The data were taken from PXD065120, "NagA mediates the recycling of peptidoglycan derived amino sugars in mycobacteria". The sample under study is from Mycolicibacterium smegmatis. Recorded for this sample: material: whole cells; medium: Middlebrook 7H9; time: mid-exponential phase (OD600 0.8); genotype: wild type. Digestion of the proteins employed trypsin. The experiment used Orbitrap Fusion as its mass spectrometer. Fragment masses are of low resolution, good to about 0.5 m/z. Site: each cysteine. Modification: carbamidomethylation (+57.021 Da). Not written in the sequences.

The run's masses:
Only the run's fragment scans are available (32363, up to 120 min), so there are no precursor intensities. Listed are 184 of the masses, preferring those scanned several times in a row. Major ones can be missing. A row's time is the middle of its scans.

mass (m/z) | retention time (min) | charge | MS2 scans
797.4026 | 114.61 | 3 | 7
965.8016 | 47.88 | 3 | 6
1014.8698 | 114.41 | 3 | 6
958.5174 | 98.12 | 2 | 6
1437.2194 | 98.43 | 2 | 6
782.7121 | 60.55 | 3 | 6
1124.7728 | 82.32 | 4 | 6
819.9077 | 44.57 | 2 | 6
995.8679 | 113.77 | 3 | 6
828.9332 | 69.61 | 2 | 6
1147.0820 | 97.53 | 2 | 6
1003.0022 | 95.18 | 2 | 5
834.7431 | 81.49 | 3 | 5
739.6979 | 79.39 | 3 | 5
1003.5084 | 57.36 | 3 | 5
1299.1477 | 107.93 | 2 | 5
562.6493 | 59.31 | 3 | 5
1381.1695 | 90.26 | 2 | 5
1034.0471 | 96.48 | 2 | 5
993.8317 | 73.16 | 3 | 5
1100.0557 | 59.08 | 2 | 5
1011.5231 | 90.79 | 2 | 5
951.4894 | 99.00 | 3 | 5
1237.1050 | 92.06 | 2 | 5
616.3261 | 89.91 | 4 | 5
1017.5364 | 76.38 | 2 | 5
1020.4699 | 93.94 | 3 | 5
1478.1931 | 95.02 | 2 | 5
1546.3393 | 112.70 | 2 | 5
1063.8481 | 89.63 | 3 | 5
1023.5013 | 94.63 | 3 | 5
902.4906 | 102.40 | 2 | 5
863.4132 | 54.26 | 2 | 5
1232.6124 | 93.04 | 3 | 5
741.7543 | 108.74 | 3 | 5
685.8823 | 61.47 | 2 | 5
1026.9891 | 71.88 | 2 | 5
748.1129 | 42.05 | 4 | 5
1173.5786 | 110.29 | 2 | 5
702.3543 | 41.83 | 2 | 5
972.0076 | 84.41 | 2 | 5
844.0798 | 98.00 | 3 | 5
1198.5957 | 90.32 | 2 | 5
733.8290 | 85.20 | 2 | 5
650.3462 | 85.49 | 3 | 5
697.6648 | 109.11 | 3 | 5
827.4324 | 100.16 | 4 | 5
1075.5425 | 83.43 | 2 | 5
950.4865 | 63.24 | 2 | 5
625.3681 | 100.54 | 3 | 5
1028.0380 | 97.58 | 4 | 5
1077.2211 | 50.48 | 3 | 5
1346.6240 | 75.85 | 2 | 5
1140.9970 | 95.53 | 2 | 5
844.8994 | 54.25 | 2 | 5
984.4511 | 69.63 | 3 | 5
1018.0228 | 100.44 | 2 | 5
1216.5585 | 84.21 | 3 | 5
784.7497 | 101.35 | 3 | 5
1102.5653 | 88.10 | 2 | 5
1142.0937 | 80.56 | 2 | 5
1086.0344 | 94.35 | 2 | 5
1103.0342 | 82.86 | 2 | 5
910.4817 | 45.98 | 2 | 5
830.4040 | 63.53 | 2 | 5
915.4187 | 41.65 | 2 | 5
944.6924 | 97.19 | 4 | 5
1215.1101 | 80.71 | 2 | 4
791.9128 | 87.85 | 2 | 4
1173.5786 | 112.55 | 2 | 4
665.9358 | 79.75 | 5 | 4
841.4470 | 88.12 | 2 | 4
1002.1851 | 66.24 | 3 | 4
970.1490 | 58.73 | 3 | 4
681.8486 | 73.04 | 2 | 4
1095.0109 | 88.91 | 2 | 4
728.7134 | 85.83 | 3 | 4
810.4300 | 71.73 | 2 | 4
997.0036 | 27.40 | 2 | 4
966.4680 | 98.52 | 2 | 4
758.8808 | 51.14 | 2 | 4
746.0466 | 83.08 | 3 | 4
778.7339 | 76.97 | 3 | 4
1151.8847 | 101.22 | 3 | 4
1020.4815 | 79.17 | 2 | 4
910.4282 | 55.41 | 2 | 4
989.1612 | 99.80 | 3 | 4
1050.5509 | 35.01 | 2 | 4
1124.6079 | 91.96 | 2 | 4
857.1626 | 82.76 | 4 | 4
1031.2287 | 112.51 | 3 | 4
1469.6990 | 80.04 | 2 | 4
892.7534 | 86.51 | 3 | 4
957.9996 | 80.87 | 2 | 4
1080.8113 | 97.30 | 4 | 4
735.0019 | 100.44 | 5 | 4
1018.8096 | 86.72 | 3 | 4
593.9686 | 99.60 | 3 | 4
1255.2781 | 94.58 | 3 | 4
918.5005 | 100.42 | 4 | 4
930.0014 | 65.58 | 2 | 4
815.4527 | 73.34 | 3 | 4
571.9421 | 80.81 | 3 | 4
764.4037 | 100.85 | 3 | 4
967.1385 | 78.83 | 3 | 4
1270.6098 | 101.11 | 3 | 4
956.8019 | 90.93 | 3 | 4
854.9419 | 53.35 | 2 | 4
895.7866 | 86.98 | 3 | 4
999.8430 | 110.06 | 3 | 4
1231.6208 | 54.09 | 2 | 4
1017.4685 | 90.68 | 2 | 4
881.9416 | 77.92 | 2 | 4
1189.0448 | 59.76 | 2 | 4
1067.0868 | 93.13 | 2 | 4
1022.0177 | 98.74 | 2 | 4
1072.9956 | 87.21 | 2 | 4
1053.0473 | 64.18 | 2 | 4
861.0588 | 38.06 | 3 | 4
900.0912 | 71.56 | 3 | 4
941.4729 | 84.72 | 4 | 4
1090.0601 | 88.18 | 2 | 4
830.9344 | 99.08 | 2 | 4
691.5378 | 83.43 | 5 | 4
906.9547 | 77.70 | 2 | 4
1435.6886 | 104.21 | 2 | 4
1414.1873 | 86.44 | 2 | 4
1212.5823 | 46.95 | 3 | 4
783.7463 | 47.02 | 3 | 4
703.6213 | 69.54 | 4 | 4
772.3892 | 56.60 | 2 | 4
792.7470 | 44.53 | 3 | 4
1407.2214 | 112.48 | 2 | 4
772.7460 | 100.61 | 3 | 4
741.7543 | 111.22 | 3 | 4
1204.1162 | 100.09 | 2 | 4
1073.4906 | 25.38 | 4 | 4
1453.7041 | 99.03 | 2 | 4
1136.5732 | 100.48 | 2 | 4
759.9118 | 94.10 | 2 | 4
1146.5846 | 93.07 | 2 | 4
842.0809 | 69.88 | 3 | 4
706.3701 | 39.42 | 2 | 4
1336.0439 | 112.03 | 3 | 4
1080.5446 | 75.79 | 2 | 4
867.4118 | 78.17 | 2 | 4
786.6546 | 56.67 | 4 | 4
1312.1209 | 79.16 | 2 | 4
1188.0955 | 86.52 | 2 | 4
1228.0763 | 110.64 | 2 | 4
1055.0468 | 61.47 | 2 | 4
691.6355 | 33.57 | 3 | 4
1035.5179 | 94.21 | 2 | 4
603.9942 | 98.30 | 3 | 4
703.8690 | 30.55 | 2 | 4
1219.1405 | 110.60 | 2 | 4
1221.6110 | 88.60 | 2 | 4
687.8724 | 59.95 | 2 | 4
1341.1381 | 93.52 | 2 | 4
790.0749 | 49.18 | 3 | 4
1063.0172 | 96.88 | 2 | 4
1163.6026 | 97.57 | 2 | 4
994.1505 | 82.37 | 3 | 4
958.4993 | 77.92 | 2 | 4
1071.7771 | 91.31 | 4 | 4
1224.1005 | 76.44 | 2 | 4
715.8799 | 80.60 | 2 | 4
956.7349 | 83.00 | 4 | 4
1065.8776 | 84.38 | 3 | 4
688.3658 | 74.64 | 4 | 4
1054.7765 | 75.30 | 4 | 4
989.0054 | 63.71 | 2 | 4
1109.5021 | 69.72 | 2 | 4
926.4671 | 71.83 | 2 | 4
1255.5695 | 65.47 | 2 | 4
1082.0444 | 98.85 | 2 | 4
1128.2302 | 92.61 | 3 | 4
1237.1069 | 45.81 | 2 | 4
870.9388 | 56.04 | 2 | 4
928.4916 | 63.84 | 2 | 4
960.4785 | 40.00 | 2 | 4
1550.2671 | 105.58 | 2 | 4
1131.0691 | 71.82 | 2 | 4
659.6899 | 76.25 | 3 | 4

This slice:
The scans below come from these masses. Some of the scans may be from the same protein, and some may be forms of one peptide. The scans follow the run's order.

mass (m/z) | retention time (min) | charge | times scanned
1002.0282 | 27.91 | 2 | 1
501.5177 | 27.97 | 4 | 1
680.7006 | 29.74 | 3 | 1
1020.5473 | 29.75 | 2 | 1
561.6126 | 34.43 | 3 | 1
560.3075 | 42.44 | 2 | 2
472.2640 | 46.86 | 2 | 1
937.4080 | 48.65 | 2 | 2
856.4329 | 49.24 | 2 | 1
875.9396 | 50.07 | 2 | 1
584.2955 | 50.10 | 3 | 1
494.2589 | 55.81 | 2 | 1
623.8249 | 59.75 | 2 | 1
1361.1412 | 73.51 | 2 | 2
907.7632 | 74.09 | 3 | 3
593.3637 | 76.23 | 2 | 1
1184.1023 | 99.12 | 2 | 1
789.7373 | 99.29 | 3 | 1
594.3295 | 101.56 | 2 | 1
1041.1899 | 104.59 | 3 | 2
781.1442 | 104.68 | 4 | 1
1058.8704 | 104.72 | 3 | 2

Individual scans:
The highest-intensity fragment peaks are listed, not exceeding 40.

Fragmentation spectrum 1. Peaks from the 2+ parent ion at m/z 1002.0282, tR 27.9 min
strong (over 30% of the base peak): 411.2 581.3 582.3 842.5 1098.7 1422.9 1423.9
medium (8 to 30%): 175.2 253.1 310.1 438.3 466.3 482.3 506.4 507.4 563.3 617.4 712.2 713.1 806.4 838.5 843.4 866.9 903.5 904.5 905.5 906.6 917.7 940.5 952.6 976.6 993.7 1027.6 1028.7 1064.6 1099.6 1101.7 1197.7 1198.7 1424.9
Peak assignments: y(1)+ 175.2 | a(5)+ 438.3 | b(5)+ 466.3 | b(6)-H2O+ 563.3 | b(6)+ 581.3 | b(6)+ iso1 582.3 | y(5)+ 617.4 | y(13)++ 712.2 | b(8)+ 806.4 | y(7)+ 842.5 | y(7)+ iso1 843.4 | b(9)+ 905.5 | b(9)+ iso1 906.6 | y(8)-H2O+ or y(18)++ 952.6 | b(10)+ 976.6 | y(9)+ 1027.6 | y(9)+ iso1 1028.7 | y(10)+ 1098.7 | y(10)+ iso1 1099.6 | y(11)+ 1197.7 | y(11)+ iso1 1198.7 | y(13)+ 1422.9 | y(13)+ iso1 1423.9
Peptide: VATGHDPQVAGKPQPTLMR
Match confidence: 99%
Lower-ranked matches: nothing close
From: HAD-superfamily hydrolase, subfamily IIA (MSMEI_3664, I7GAE4)

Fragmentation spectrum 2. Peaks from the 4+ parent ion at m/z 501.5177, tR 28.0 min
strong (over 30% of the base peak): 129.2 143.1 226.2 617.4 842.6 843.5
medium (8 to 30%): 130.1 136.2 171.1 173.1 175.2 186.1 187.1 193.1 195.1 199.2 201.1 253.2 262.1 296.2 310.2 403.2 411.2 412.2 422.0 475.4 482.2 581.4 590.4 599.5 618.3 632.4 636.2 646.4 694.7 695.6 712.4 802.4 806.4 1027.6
Same neutral mass as scan 1, at another charge and at about the same time. Shared peaks include that scan's b(8)+, y(1)+, y(5)+, y(7)+, y(9)+ and y(13)++.
Peak assignments: a(2)+ 143.1 | b(2)+ 171.1 | y(1)+ 175.2 | y(7)++ 422.0 | b(6)+ or b(12)++ 581.4 | y(11)-H2O++ 590.4 | y(11)++ 599.5 | y(5)+ 617.4 | y(5)+ iso1 618.3 | y(13)++ 712.4 | b(8)+ 806.4 | y(7)+ 842.6 | y(7)+ iso1 843.5 | y(9)+ 1027.6
Peptide: VATGHDPQVAGKPQPTLMR
Match confidence: 90%
Lower-ranked matches: nothing close
From: HAD-superfamily hydrolase, subfamily IIA (MSMEI_3664, I7GAE4)

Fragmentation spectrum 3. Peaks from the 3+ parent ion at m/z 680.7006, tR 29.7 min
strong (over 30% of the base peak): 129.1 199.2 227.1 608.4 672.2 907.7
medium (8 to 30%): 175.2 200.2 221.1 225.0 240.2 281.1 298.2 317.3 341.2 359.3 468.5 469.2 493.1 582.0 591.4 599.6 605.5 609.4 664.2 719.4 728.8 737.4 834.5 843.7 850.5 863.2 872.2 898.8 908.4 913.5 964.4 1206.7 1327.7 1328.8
Peak assignments: y(1)-H2O+ 129.1 | a(2)+ 199.2 | b(2)+ 227.1 | b(3)+ 298.2 | y(3)+ 317.3 | y(17)+++ 582.0 | y(6)-NH3+ 591.4 | y(18)+++ 605.5 | y(6)+ 608.4 | y(6)+ iso1 609.4 | y(13)++ 664.2 | y(7)-H2O+ or y(14)-H2O++ 719.4 | y(14)++ 728.8 | y(7)+ 737.4 | y(16)-H2O++ 834.5 | y(16)++ 843.7 | y(8)+ 850.5 | y(17)++ 872.2 | y(18)++ 907.7 | b(9)-NH3+ 908.4 | y(19)++ 964.4 | y(13)+ 1327.7 | y(13)+ iso1 1328.8
Peptide: LIAGTEKPDAGHLEPGHGLK
Match confidence: 99%
Lower-ranked matches: nothing close
From: ABC transporter related protein (MSMEI_3059, I7FLC5)

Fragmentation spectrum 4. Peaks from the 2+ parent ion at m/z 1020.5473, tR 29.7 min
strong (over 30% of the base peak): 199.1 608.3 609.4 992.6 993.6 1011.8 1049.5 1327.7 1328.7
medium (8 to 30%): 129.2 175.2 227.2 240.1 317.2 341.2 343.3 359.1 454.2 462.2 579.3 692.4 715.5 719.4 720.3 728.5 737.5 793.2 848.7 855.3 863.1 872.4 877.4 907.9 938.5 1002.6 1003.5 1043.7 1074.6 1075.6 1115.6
Same neutral mass as scan 3, in a different charge state and at about the same time. Recurring here: scan 3's b(2)+, y(3)+, y(6)+, y(7)+, y(13)+, y(14)++ and y(17)++.
Peak assignments: y(1)-H2O+ 129.2 | a(2)+ 199.1 | b(2)+ 227.2 | y(3)+ 317.2 | y(4)+ 454.2 | y(6)+ 608.3 | y(6)+ iso1 609.4 | y(7)-H2O+ or y(14)-H2O++ 719.4 | y(14)++ 728.5 | y(7)+ 737.5 | y(15)++ or b(8)-NH3+ 793.2 | y(17)++ 872.4 | precursor-H2O++ 1011.8 | y(11)+ 1115.6 | y(13)+ 1327.7
Peptide: LIAGTEKPDAGHLEPGHGLK
Match confidence: 99%
Lower-ranked matches: nothing close
From: ABC transporter related protein (MSMEI_3059, I7FLC5)

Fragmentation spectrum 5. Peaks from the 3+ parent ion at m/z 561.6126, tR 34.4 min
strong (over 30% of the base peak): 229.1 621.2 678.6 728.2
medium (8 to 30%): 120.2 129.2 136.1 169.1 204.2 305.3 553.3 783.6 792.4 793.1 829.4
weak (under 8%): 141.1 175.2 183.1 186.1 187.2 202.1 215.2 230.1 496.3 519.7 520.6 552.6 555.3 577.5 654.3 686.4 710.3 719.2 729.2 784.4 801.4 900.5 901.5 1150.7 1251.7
Peak assignments: y(1)-H2O+ 129.2 | immonium Y 136.1 | y(2)-H2O+ 186.1 | y(2)+ 204.2 | b(2)+ 229.1 | y(3)+ 305.3 | y(9)++ 519.7 | y(5)+ 555.3 | y(10)++ 577.5 | y(11)++ 621.2 | y(6)+ 654.3 | y(12)++ 678.6 | y(13)++ 728.2 | y(14)-H2O++ 783.6 | y(14)++ 792.4 | b(7)+ 801.4 | b(8)+ 900.5
Peptide: VEVDSDRVEVYSTGK
Match confidence: 99%
Lower-ranked matches: nothing close
From: HAD-superfamily hydrolase, subfamily IIA (MSMEI_3664, I7GAE4)

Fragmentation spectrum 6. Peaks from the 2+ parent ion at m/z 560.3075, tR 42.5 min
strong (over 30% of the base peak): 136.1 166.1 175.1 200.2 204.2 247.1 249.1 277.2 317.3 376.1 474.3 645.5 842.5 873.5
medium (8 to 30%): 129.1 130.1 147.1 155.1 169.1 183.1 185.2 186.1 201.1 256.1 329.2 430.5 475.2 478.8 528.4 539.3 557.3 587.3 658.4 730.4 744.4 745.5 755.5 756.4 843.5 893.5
Peak assignments: y(1)-H2O+ 129.1 | y(1)-NH3+ 130.1 | y(1)+ 147.1 | y(2)+ 204.2 | b(2)+ 247.1 | y(3)+ 317.3 | b(3)+ 376.1 | b(4)+ 475.2 | y(6)+ 645.5 | y(7)+ 744.4 | y(8)+ 873.5
Peptide: VM[+15.9949]EVSQLIGK
Match confidence: 99%
Lower-ranked matches: nothing close
From: HIT family protein (MSMEG_5871, A0R4K9)

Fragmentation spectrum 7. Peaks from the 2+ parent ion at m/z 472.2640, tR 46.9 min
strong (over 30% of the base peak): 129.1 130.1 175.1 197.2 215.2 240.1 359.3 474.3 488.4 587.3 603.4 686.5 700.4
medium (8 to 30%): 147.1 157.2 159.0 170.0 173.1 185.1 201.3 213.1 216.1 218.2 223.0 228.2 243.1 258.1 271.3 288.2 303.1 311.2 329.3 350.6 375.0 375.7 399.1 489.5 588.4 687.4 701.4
Peak assignments: y(1)-H2O+ 157.2 | y(1)+ 175.1 | b(2)-H2O+ 240.1 | b(2)+ 258.1 | y(2)+ 288.2 | a(3)+ 329.3 | y(3)+ 359.3 | y(4)+ 474.3 | y(5)+ 587.3 | y(5)+ iso1 588.4 | y(6)+ 686.5 | y(6)+ iso1 687.4
Peptide: EQVLDALR
Match confidence: 99%
Lower-ranked matches: nothing close
From: ABC transporter related protein (MSMEI_3059, I7FLC5)

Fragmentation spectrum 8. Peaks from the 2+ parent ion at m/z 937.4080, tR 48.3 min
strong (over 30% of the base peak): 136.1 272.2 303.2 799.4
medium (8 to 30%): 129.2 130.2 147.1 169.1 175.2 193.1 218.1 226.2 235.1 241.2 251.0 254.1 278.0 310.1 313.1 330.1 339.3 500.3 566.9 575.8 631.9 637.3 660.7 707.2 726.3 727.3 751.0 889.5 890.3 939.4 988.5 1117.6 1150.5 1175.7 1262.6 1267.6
Peak assignments: immonium Y 136.1 | a(2)+ or y(2)-H2O+ 175.2 | y(2)+ 193.1 | b(5)-H2O+ 500.3 | b(6)-H2O+ 637.3 | b(7)+ 726.3 | b(8)+ 889.5 | b(8)+ iso1 890.3 | b(9)+ 988.5 | b(10)+ 1117.6
Peptide: TTDLSHAYVEENSAYSS
Match confidence: 90%
Lower-ranked matches: nothing close
From: Arginine biosynthesis bifunctional protein ArgJ (argJ, A0QYT1)

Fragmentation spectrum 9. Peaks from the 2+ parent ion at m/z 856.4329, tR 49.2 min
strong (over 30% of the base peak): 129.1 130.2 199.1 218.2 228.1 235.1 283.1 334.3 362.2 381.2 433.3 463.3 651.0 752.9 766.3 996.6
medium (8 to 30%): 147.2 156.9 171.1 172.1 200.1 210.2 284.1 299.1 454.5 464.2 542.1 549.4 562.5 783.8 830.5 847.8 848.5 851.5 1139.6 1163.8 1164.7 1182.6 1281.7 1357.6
Peak assignments: y(1)-H2O+ 129.1 | y(1)+ 147.2 | b(2)-H2O+ 210.2 | y(2)+ 218.2 | b(2)+ 228.1 | b(3)+ 299.1 | y(5)+ 463.3 | b(5)+ 549.4 | y(6)+ 562.5 | y(12)++ 651.0 | precursor-H2O++ 847.8 | y(11)+ 1163.8
Peptide: QVALHAENWTVGGMAK
Match confidence: 99%
Lower-ranked matches: nothing close
From: Arginine biosynthesis bifunctional protein ArgJ (argJ, A0QYT1)

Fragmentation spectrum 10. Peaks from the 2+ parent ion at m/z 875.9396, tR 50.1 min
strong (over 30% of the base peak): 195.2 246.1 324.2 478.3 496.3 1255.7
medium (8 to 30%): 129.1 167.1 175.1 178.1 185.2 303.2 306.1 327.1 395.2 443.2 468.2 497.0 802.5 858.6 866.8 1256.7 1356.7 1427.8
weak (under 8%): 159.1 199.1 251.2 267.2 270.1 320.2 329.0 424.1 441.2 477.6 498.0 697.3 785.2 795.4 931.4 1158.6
Peak assignments: a(2)+ 167.1 | y(1)+ 175.1 | b(2)-NH3+ 178.1 | b(2)+ 195.2 | y(2)+ 246.1 | b(3)-H2O+ 306.1 | b(3)+ 324.2 | b(4)+ 395.2 | a(5)+ 468.2 | b(5)-H2O+ 478.3 | b(5)+ 496.3 | y(8)+ 802.5 | precursor-H2O++ 866.8 | y(12)+ 1158.6 | y(13)+ 1255.7 | y(13)+ iso1 1256.7 | y(14)+ 1356.7 | y(15)+ 1427.8
Peptide: GHEATPGAVESLAGLDAR
Match confidence: 99%
Lower-ranked matches: nothing close
From: HAD-superfamily hydrolase, subfamily IIA (MSMEI_3664, I7GAE4)

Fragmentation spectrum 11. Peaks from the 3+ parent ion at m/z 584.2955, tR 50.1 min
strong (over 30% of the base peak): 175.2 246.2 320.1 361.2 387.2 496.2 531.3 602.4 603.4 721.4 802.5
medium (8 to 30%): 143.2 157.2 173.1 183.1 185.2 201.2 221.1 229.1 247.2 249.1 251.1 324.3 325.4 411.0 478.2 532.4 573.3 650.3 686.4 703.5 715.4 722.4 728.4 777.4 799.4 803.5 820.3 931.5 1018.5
The same neutral mass as scan 10, in a different charge state and at about the same time. Shared peaks include scan 10's b(3)+, b(5)+, y(1)+, y(2)+ and y(8)+.
Peak assignments: y(1)-H2O+ 157.2 | y(1)+ 175.2 | y(2)-NH3+ 229.1 | y(2)+ 246.2 | b(3)+ 324.3 | y(3)+ 361.2 | b(9)++ 411.0 | b(5)-H2O+ 478.2 | b(5)+ 496.2 | y(5)+ 531.3 | y(5)+ iso1 532.4 | y(6)+ 602.4 | y(6)+ iso1 603.4 | b(7)+ 650.3 | y(7)+ 715.4 | b(8)+ 721.4 | b(8)+ iso1 722.4 | y(8)+ 802.5 | y(8)+ iso1 803.5 | b(9)+ 820.3 | y(9)+ 931.5 | b(11)-H2O+ 1018.5
Peptide: GHEATPGAVESLAGLDAR
Match confidence: 99%
Lower-ranked matches: nothing close
From: HAD-superfamily hydrolase, subfamily IIA (MSMEI_3664, I7GAE4)

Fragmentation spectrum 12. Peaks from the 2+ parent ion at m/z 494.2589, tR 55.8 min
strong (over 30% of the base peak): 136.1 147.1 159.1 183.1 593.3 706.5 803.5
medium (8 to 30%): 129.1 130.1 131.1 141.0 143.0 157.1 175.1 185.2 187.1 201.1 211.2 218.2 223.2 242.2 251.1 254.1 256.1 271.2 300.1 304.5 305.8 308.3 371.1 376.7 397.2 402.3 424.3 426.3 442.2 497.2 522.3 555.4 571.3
Peak assignments: y(2)-H2O+ 129.1 | b(2)+ 143.0 | y(2)+ 147.1 | y(3)+ 218.2 | b(3)+ 256.1 | b(5)-H2O+ 424.3 | b(5)+ 442.2 | b(6)+ 555.4
Peptide: AALADLQSAAG
Match confidence: 90%
Lower-ranked matches: nothing close
From: HIT family protein (MSMEG_5871, A0R4K9)

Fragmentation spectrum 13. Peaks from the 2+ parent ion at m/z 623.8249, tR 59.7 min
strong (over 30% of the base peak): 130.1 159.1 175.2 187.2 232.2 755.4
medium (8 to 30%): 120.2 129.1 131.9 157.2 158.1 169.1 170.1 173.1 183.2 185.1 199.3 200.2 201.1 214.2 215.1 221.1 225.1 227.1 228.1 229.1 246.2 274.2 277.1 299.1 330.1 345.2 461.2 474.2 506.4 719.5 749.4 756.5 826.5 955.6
Peak assignments: immonium F 120.2 | y(1)-H2O+ 157.2 | y(1)+ 175.2 | b(3)-H2O+ 274.2 | y(6)++ or y(3)-NH3+ 330.1 | b(5)-H2O+ 474.2 | y(7)+ 755.4 | y(7)+ iso1 756.5 | y(8)+ 826.5 | y(9)+ 955.6
Peptide: GSFEAPLVVGDR
Match confidence: 90%
Lower-ranked matches: nothing close
From: HAD-superfamily hydrolase, subfamily IIA (MSMEI_3664, I7GAE4)

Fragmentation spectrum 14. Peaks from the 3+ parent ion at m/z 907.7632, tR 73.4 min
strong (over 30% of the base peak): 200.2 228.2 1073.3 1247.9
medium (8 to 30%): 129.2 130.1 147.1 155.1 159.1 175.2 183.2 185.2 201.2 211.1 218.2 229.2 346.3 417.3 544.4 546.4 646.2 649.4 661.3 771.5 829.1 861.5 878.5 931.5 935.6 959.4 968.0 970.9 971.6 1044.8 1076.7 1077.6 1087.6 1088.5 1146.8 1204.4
Peak assignments: y(1)-H2O+ 129.2 | y(1)+ 147.1 | a(2)+ or y(2)-H2O+ 200.2 | b(2)-NH3+ 211.1 | y(2)+ 218.2 | b(2)+ 228.2 | y(3)+ 346.3 | y(4)+ 417.3 | y(10)++ 544.4 | y(5)+ 546.4 | y(6)+ 661.3 | y(14)++ 771.5 | y(15)++ 829.1 | y(8)+ 861.5 | y(16)++ 878.5 | y(17)++ 935.6 | y(18)++ 970.9 | y(19)++ 1044.8 | y(20)++ 1073.3 | y(10)+ 1087.6 | y(21)++ 1146.8 | y(22)++ 1204.4 | y(23)++ 1247.9
Peptide: NLSDFGFANVDRNPSPESLDEAQAK
Match confidence: 99%
Lower-ranked matches: nothing close
From: HIT family protein (MSMEG_5871, A0R4K9)

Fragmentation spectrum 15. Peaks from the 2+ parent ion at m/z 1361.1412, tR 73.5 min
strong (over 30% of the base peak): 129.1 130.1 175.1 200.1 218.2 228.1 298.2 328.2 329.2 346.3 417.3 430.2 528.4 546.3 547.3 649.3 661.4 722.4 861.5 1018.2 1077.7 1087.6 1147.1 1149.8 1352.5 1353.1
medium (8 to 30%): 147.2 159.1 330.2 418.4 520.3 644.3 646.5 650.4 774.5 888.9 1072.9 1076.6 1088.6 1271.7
The same neutral mass as scan 14, in a different charge state and at about the same time. Recurring here: that scan's y(2)+, y(3)+, y(4)+, y(5)+, y(6)+, y(8)+, y(10)+ and y(20)++.
Peak assignments: y(1)-H2O+ 129.1 | y(1)+ 147.2 | a(2)+ or y(2)-H2O+ 200.1 | y(2)+ 218.2 | b(2)+ 228.1 | b(3)-NH3+ 298.2 | y(3)-H2O+ 328.2 | y(3)+ 346.3 | y(4)+ 417.3 | y(4)+ iso1 418.4 | b(4)+ 430.2 | y(5)-H2O+ 528.4 | y(5)+ 546.3 | y(5)+ iso1 547.3 | y(6)-NH3+ 644.3 | y(6)+ 661.4 | y(7)+ 774.5 | y(8)+ 861.5 | y(20)++ 1072.9 | y(10)+ 1087.6 | y(10)+ iso1 1088.6 | y(12)+ 1271.7 | precursor-H2O++ 1352.5
Peptide: NLSDFGFANVDRNPSPESLDEAQAK
Match confidence: 99%
Lower-ranked matches: nothing close
From: HIT family protein (MSMEG_5871, A0R4K9)

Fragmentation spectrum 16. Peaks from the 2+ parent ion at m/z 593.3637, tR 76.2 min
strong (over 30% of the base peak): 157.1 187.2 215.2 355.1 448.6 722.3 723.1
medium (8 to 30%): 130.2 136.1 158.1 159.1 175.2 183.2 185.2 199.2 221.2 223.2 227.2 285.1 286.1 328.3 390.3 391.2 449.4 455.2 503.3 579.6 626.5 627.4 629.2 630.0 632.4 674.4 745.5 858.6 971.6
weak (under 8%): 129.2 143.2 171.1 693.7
Peak assignments: y(1)-H2O+ 157.1 | y(1)+ 175.2 | a(2)+ 187.2 | b(2)+ 215.2 | b(3)+ 328.3 | y(5)+ 503.3 | y(6)+ 632.4 | y(7)+ 745.5 | y(8)+ 858.6 | y(9)+ 971.6
Peptide: TLLLIEGSALR
Match confidence: 99%
Lower-ranked matches: nothing close
From: ABC transporter related protein (MSMEI_3059, I7FLC5)

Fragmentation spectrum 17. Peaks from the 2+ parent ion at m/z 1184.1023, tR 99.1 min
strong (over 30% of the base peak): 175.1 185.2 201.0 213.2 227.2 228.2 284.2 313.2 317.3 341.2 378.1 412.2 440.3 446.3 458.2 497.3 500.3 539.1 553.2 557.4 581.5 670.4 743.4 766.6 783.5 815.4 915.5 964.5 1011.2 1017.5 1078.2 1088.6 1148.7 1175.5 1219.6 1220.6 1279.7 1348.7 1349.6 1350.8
Peak assignments: y(1)+ 175.1 | a(2)+ 185.2 | b(2)+ 213.2 | y(2)-H2O+ 228.2 | b(3)+ 284.2 | y(3)+ 317.3 | b(4)+ 341.2 | b(5)+ 440.3 | y(4)+ 446.3 | b(7)+ 670.4 | y(15)++ 743.4 | b(8)+ 783.5 | y(19)++ 964.5 | y(11)+ 1017.5 | y(22)++ 1078.2 | y(12)+ 1088.6 | b(11)+ 1148.7 | precursor-H2O++ 1175.5 | y(13)+ 1219.6 | y(13)+ iso1 1220.6 | b(12)+ 1279.7 | y(14)+ 1348.7 | y(14)+ iso1 1349.6 | b(13)+ 1350.8
Peptide: VLAGVTEIVHEMAGGLTGGEEAAR
Match confidence: 99%
Lower-ranked matches: nothing close
From: Arginine biosynthesis bifunctional protein ArgJ (argJ, A0QYT1)

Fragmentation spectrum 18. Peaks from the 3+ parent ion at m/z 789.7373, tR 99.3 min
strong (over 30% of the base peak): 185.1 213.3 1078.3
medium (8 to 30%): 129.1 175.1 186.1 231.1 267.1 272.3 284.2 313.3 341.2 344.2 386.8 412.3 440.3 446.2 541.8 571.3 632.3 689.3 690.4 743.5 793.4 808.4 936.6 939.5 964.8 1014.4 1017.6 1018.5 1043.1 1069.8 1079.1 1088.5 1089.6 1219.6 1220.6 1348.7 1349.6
Same neutral mass as scan 17, at another charge and at about the same time. Recurring here: scan 17's y(4)+, y(11)+, y(12)+, y(13)+, y(14)+, y(15)++, y(19)++ and y(22)++.
Peak assignments: y(1)+ 175.1 | a(2)+ 185.1 | b(2)+ 213.3 | b(3)+ 284.2 | a(4)+ 313.3 | b(4)+ 341.2 | a(5)+ 412.3 | b(5)+ 440.3 | y(4)+ 446.2 | y(6)+ 632.3 | y(7)+ 689.3 | y(7)+ iso1 690.4 | y(15)++ 743.5 | y(16)++ 793.4 | y(19)++ 964.8 | y(20)++ 1014.4 | y(11)+ 1017.6 | y(11)+ iso1 1018.5 | y(22)++ 1078.3 | y(12)+ 1088.5 | y(12)+ iso1 1089.6 | y(13)+ 1219.6 | y(13)+ iso1 1220.6 | y(14)+ 1348.7 | y(14)+ iso1 1349.6
Peptide: VLAGVTEIVHEMAGGLTGGEEAAR
Match confidence: 99%
Lower-ranked matches: nothing close
From: Arginine biosynthesis bifunctional protein ArgJ (argJ, A0QYT1)

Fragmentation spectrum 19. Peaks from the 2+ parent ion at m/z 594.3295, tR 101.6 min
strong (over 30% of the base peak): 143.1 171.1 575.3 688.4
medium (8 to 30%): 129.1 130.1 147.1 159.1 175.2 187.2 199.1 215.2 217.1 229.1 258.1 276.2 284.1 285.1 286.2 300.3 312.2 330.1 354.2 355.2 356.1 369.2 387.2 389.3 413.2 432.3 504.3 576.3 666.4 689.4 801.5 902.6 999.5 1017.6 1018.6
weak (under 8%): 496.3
Peak assignments: y(1)-H2O+ 129.1 | y(1)-NH3+ 130.1 | a(2)+ 143.1 | y(1)+ 147.1 | b(2)+ 171.1 | a(3)+ or y(2)-H2O+ 258.1 | y(2)+ 276.2 | b(3)+ 286.2 | b(4)-H2O+ 369.2 | b(4)+ 387.2 | y(3)+ 389.3 | y(4)+ 504.3 | y(5)+ 575.3 | y(5)+ iso1 576.3 | b(7)-H2O+ 666.4 | y(6)+ 688.4 | y(6)+ iso1 689.4 | y(7)+ 801.5 | y(8)+ 902.6 | y(9)-H2O+ 999.5 | y(9)+ 1017.6 | y(9)+ iso1 1018.6
Peptide: GLDTLLADLEK
Match confidence: 99%
Lower-ranked matches: nothing close
From: ABC transporter related protein (MSMEI_3059, I7FLC5)

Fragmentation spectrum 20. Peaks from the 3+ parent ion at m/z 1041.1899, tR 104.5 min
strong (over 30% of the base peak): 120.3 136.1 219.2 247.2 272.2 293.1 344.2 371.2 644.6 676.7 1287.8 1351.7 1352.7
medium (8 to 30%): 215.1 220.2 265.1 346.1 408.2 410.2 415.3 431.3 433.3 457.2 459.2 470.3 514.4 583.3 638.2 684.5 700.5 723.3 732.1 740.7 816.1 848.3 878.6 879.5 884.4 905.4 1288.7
Peak assignments: immonium F 120.3 | immonium Y 136.1 | a(2)+ 219.2 | b(2)+ 247.2 | y(2)+ 272.2 | y(3)+ 371.2 | b(3)+ 410.2 | y(4)+ 470.3 | y(5)+ 583.3 | y(6)+ 684.5 | y(13)-H2O++ 732.1 | y(15)++ 848.3 | y(8)+ 878.6 | y(8)+ iso1 879.5 | b(7)+ 884.4 | y(12)+ 1351.7 | y(12)+ iso1 1352.7
Peptide: FVYEDDDIVAFLTIEPM[+15.9949]TQGHTLVVPR
Match confidence: 90%
Lower-ranked matches: nothing close
From: HIT family protein (MSMEG_5871, A0R4K9)

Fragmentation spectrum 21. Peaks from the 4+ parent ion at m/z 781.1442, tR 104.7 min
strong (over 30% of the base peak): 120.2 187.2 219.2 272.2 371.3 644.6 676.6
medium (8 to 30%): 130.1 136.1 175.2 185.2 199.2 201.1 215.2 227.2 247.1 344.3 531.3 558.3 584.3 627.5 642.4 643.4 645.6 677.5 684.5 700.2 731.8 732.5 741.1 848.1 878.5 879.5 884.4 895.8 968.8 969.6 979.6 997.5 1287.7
Same neutral mass as scan 20, in a different charge state and at about the same time. Shared peaks include that scan's b(2)+, b(7)+, y(2)+, y(3)+, y(6)+, y(8)+ and y(15)++.
Peak assignments: immonium F 120.2 | immonium Y 136.1 | y(1)+ 175.2 | a(2)+ 219.2 | b(2)+ 247.1 | y(2)+ 272.2 | y(3)+ 371.3 | b(10)++ 584.3 | y(6)+ 684.5 | y(13)++ 741.1 | y(15)++ 848.1 | y(8)+ 878.5 | y(8)+ iso1 879.5 | b(7)+ 884.4 | b(8)+ 997.5
Peptide: FVYEDDDIVAFLTIEPM[+15.9949]TQGHTLVVPR
Match confidence: 90%
Lower-ranked matches: nothing close
From: HIT family protein (MSMEG_5871, A0R4K9)

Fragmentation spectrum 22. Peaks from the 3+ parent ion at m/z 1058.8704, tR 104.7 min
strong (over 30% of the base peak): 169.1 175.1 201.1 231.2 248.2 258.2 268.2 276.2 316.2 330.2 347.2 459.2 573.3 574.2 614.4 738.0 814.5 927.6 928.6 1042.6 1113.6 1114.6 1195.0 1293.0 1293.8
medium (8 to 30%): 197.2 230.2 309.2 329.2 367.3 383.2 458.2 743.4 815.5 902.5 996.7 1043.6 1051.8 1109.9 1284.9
Peak assignments: y(1)+ 175.1 | a(2)+ 248.2 | b(2)-H2O+ 258.2 | b(2)+ 276.2 | b(3)-H2O+ 329.2 | b(3)-NH3+ 330.2 | b(3)+ 347.2 | b(4)-H2O+ 458.2 | b(4)-NH3+ 459.2 | b(5)-H2O+ 573.3 | b(5)-H2O+ iso1 574.2 | y(6)+ 614.4 | y(7)+ 743.4 | y(8)+ 814.5 | y(9)+ 927.6 | y(10)+ 1042.6 | y(10)+ iso1 1043.6 | y(21)++ 1109.9 | y(11)+ 1113.6 | y(11)+ iso1 1114.6 | y(23)++ 1195.0 | y(25)++ 1293.0
Peptide: QFAEDPVAVVQGHNPQTGWADLAEAALAIR
Match confidence: 90%
Lower-ranked matches: nothing close
From: HAD-superfamily hydrolase, subfamily IIA (MSMEI_3664, I7GAE4)

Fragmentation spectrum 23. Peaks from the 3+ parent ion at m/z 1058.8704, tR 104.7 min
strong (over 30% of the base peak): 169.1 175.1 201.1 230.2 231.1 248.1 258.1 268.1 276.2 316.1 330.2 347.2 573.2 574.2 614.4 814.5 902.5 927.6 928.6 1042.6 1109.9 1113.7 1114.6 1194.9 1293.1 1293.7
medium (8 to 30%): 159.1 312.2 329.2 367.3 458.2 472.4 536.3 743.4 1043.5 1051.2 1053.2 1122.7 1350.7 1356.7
Same precursor as scan 22 and at about the same time. The peaks in common include that scan's y(7)+, y(8)+, y(9)+, y(10)+, y(11)+, y(21)++, y(23)++ and y(25)++.
Peak assignments: immonium W 159.1 | y(1)+ 175.1 | a(2)+ 248.1 | b(2)+ 276.2 | b(3)-H2O+ 329.2 | b(3)-NH3+ 330.2 | b(3)+ 347.2 | b(4)-H2O+ 458.2 | y(4)+ 472.4 | b(5)-H2O+ 573.2 | b(5)-H2O+ iso1 574.2 | y(6)+ 614.4 | y(7)+ 743.4 | y(8)+ 814.5 | y(9)+ 927.6 | y(9)+ iso1 928.6 | y(10)+ 1042.6 | y(10)+ iso1 1043.5 | y(20)-H2O++ 1051.2 | precursor-H2O+++ 1053.2 | y(21)++ 1109.9 | y(11)+ 1113.7 | y(11)+ iso1 1114.6 | y(23)++ 1194.9 | y(25)++ 1293.1 | a(13)+ or y(26)++ 1350.7 | y(13)+ 1356.7
Peptide: QFAEDPVAVVQGHNPQTGWADLAEAALAIR
Match confidence: 99%
Lower-ranked matches: nothing close
From: HAD-superfamily hydrolase, subfamily IIA (MSMEI_3664, I7GAE4)

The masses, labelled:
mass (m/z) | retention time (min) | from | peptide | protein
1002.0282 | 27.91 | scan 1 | VATGHDPQVAGKPQPTLMR | HAD-superfamily hydrolase, subfamily IIA (I7GAE4)
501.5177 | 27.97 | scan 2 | VATGHDPQVAGKPQPTLMR | HAD-superfamily hydrolase, subfamily IIA (I7GAE4)
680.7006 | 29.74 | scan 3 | LIAGTEKPDAGHLEPGHGLK | ABC transporter related protein (I7FLC5)
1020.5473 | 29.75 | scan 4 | LIAGTEKPDAGHLEPGHGLK | ABC transporter related protein (I7FLC5)
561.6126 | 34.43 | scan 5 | VEVDSDRVEVYSTGK | HAD-superfamily hydrolase, subfamily IIA (I7GAE4)
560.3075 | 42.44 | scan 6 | VM[+15.9949]EVSQLIGK | HIT family protein (A0R4K9)
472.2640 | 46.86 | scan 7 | EQVLDALR | ABC transporter related protein (I7FLC5)
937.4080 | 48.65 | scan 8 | TTDLSHAYVEENSAYSS | argJ
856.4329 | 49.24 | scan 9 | QVALHAENWTVGGMAK | argJ
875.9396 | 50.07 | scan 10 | GHEATPGAVESLAGLDAR | HAD-superfamily hydrolase, subfamily IIA (I7GAE4)
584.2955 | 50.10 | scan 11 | GHEATPGAVESLAGLDAR | HAD-superfamily hydrolase, subfamily IIA (I7GAE4)
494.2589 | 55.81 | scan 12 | AALADLQSAAG | HIT family protein (A0R4K9)
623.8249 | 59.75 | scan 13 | GSFEAPLVVGDR | HAD-superfamily hydrolase, subfamily IIA (I7GAE4)
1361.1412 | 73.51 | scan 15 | NLSDFGFANVDRNPSPESLDEAQAK | HIT family protein (A0R4K9)
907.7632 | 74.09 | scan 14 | NLSDFGFANVDRNPSPESLDEAQAK | HIT family protein (A0R4K9)
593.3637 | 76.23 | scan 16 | TLLLIEGSALR | ABC transporter related protein (I7FLC5)
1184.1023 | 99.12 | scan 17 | VLAGVTEIVHEMAGGLTGGEEAAR | argJ
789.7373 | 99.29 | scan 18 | VLAGVTEIVHEMAGGLTGGEEAAR | argJ
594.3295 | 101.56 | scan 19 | GLDTLLADLEK | ABC transporter related protein (I7FLC5)
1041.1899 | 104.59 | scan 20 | FVYEDDDIVAFLTIEPM[+15.9949]TQGHTLVVPR | HIT family protein (A0R4K9)
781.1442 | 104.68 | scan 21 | FVYEDDDIVAFLTIEPM[+15.9949]TQGHTLVVPR | HIT family protein (A0R4K9)
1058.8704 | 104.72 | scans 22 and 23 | QFAEDPVAVVQGHNPQTGWADLAEAALAIR | HAD-superfamily hydrolase, subfamily IIA (I7GAE4)

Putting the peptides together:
- Scans 1, 2, 5, 10, 11, 13, 22 and 23: 5 peptides of HAD-superfamily hydrolase, subfamily IIA (MSMEI_3664, I7GAE4). These scans cover residues 22-39, 113-142, 175-193, 199-210 and 274-288 of its 342 residues.
- Scans 3, 4, 7, 16 and 19: 4 peptides of ABC transporter related protein (MSMEI_3059, I7FLC5). These scans cover residues 15-25, 91-101, 380-399 and 489-496 of its 542 residues.
- Scans 6, 12, 14, 15, 20 and 21: 4 peptides of HIT family protein (MSMEG_5871, A0R4K9). These scans cover residues 21-47, 64-73, 105-129 and 132-142 of its 142 residues.
- Scans 8, 9, 17 and 18: 3 peptides of Arginine biosynthesis bifunctional protein ArgJ (argJ, A0QYT1). These scans cover residues 134-157, 168-183 and 382-398 of its 398 residues.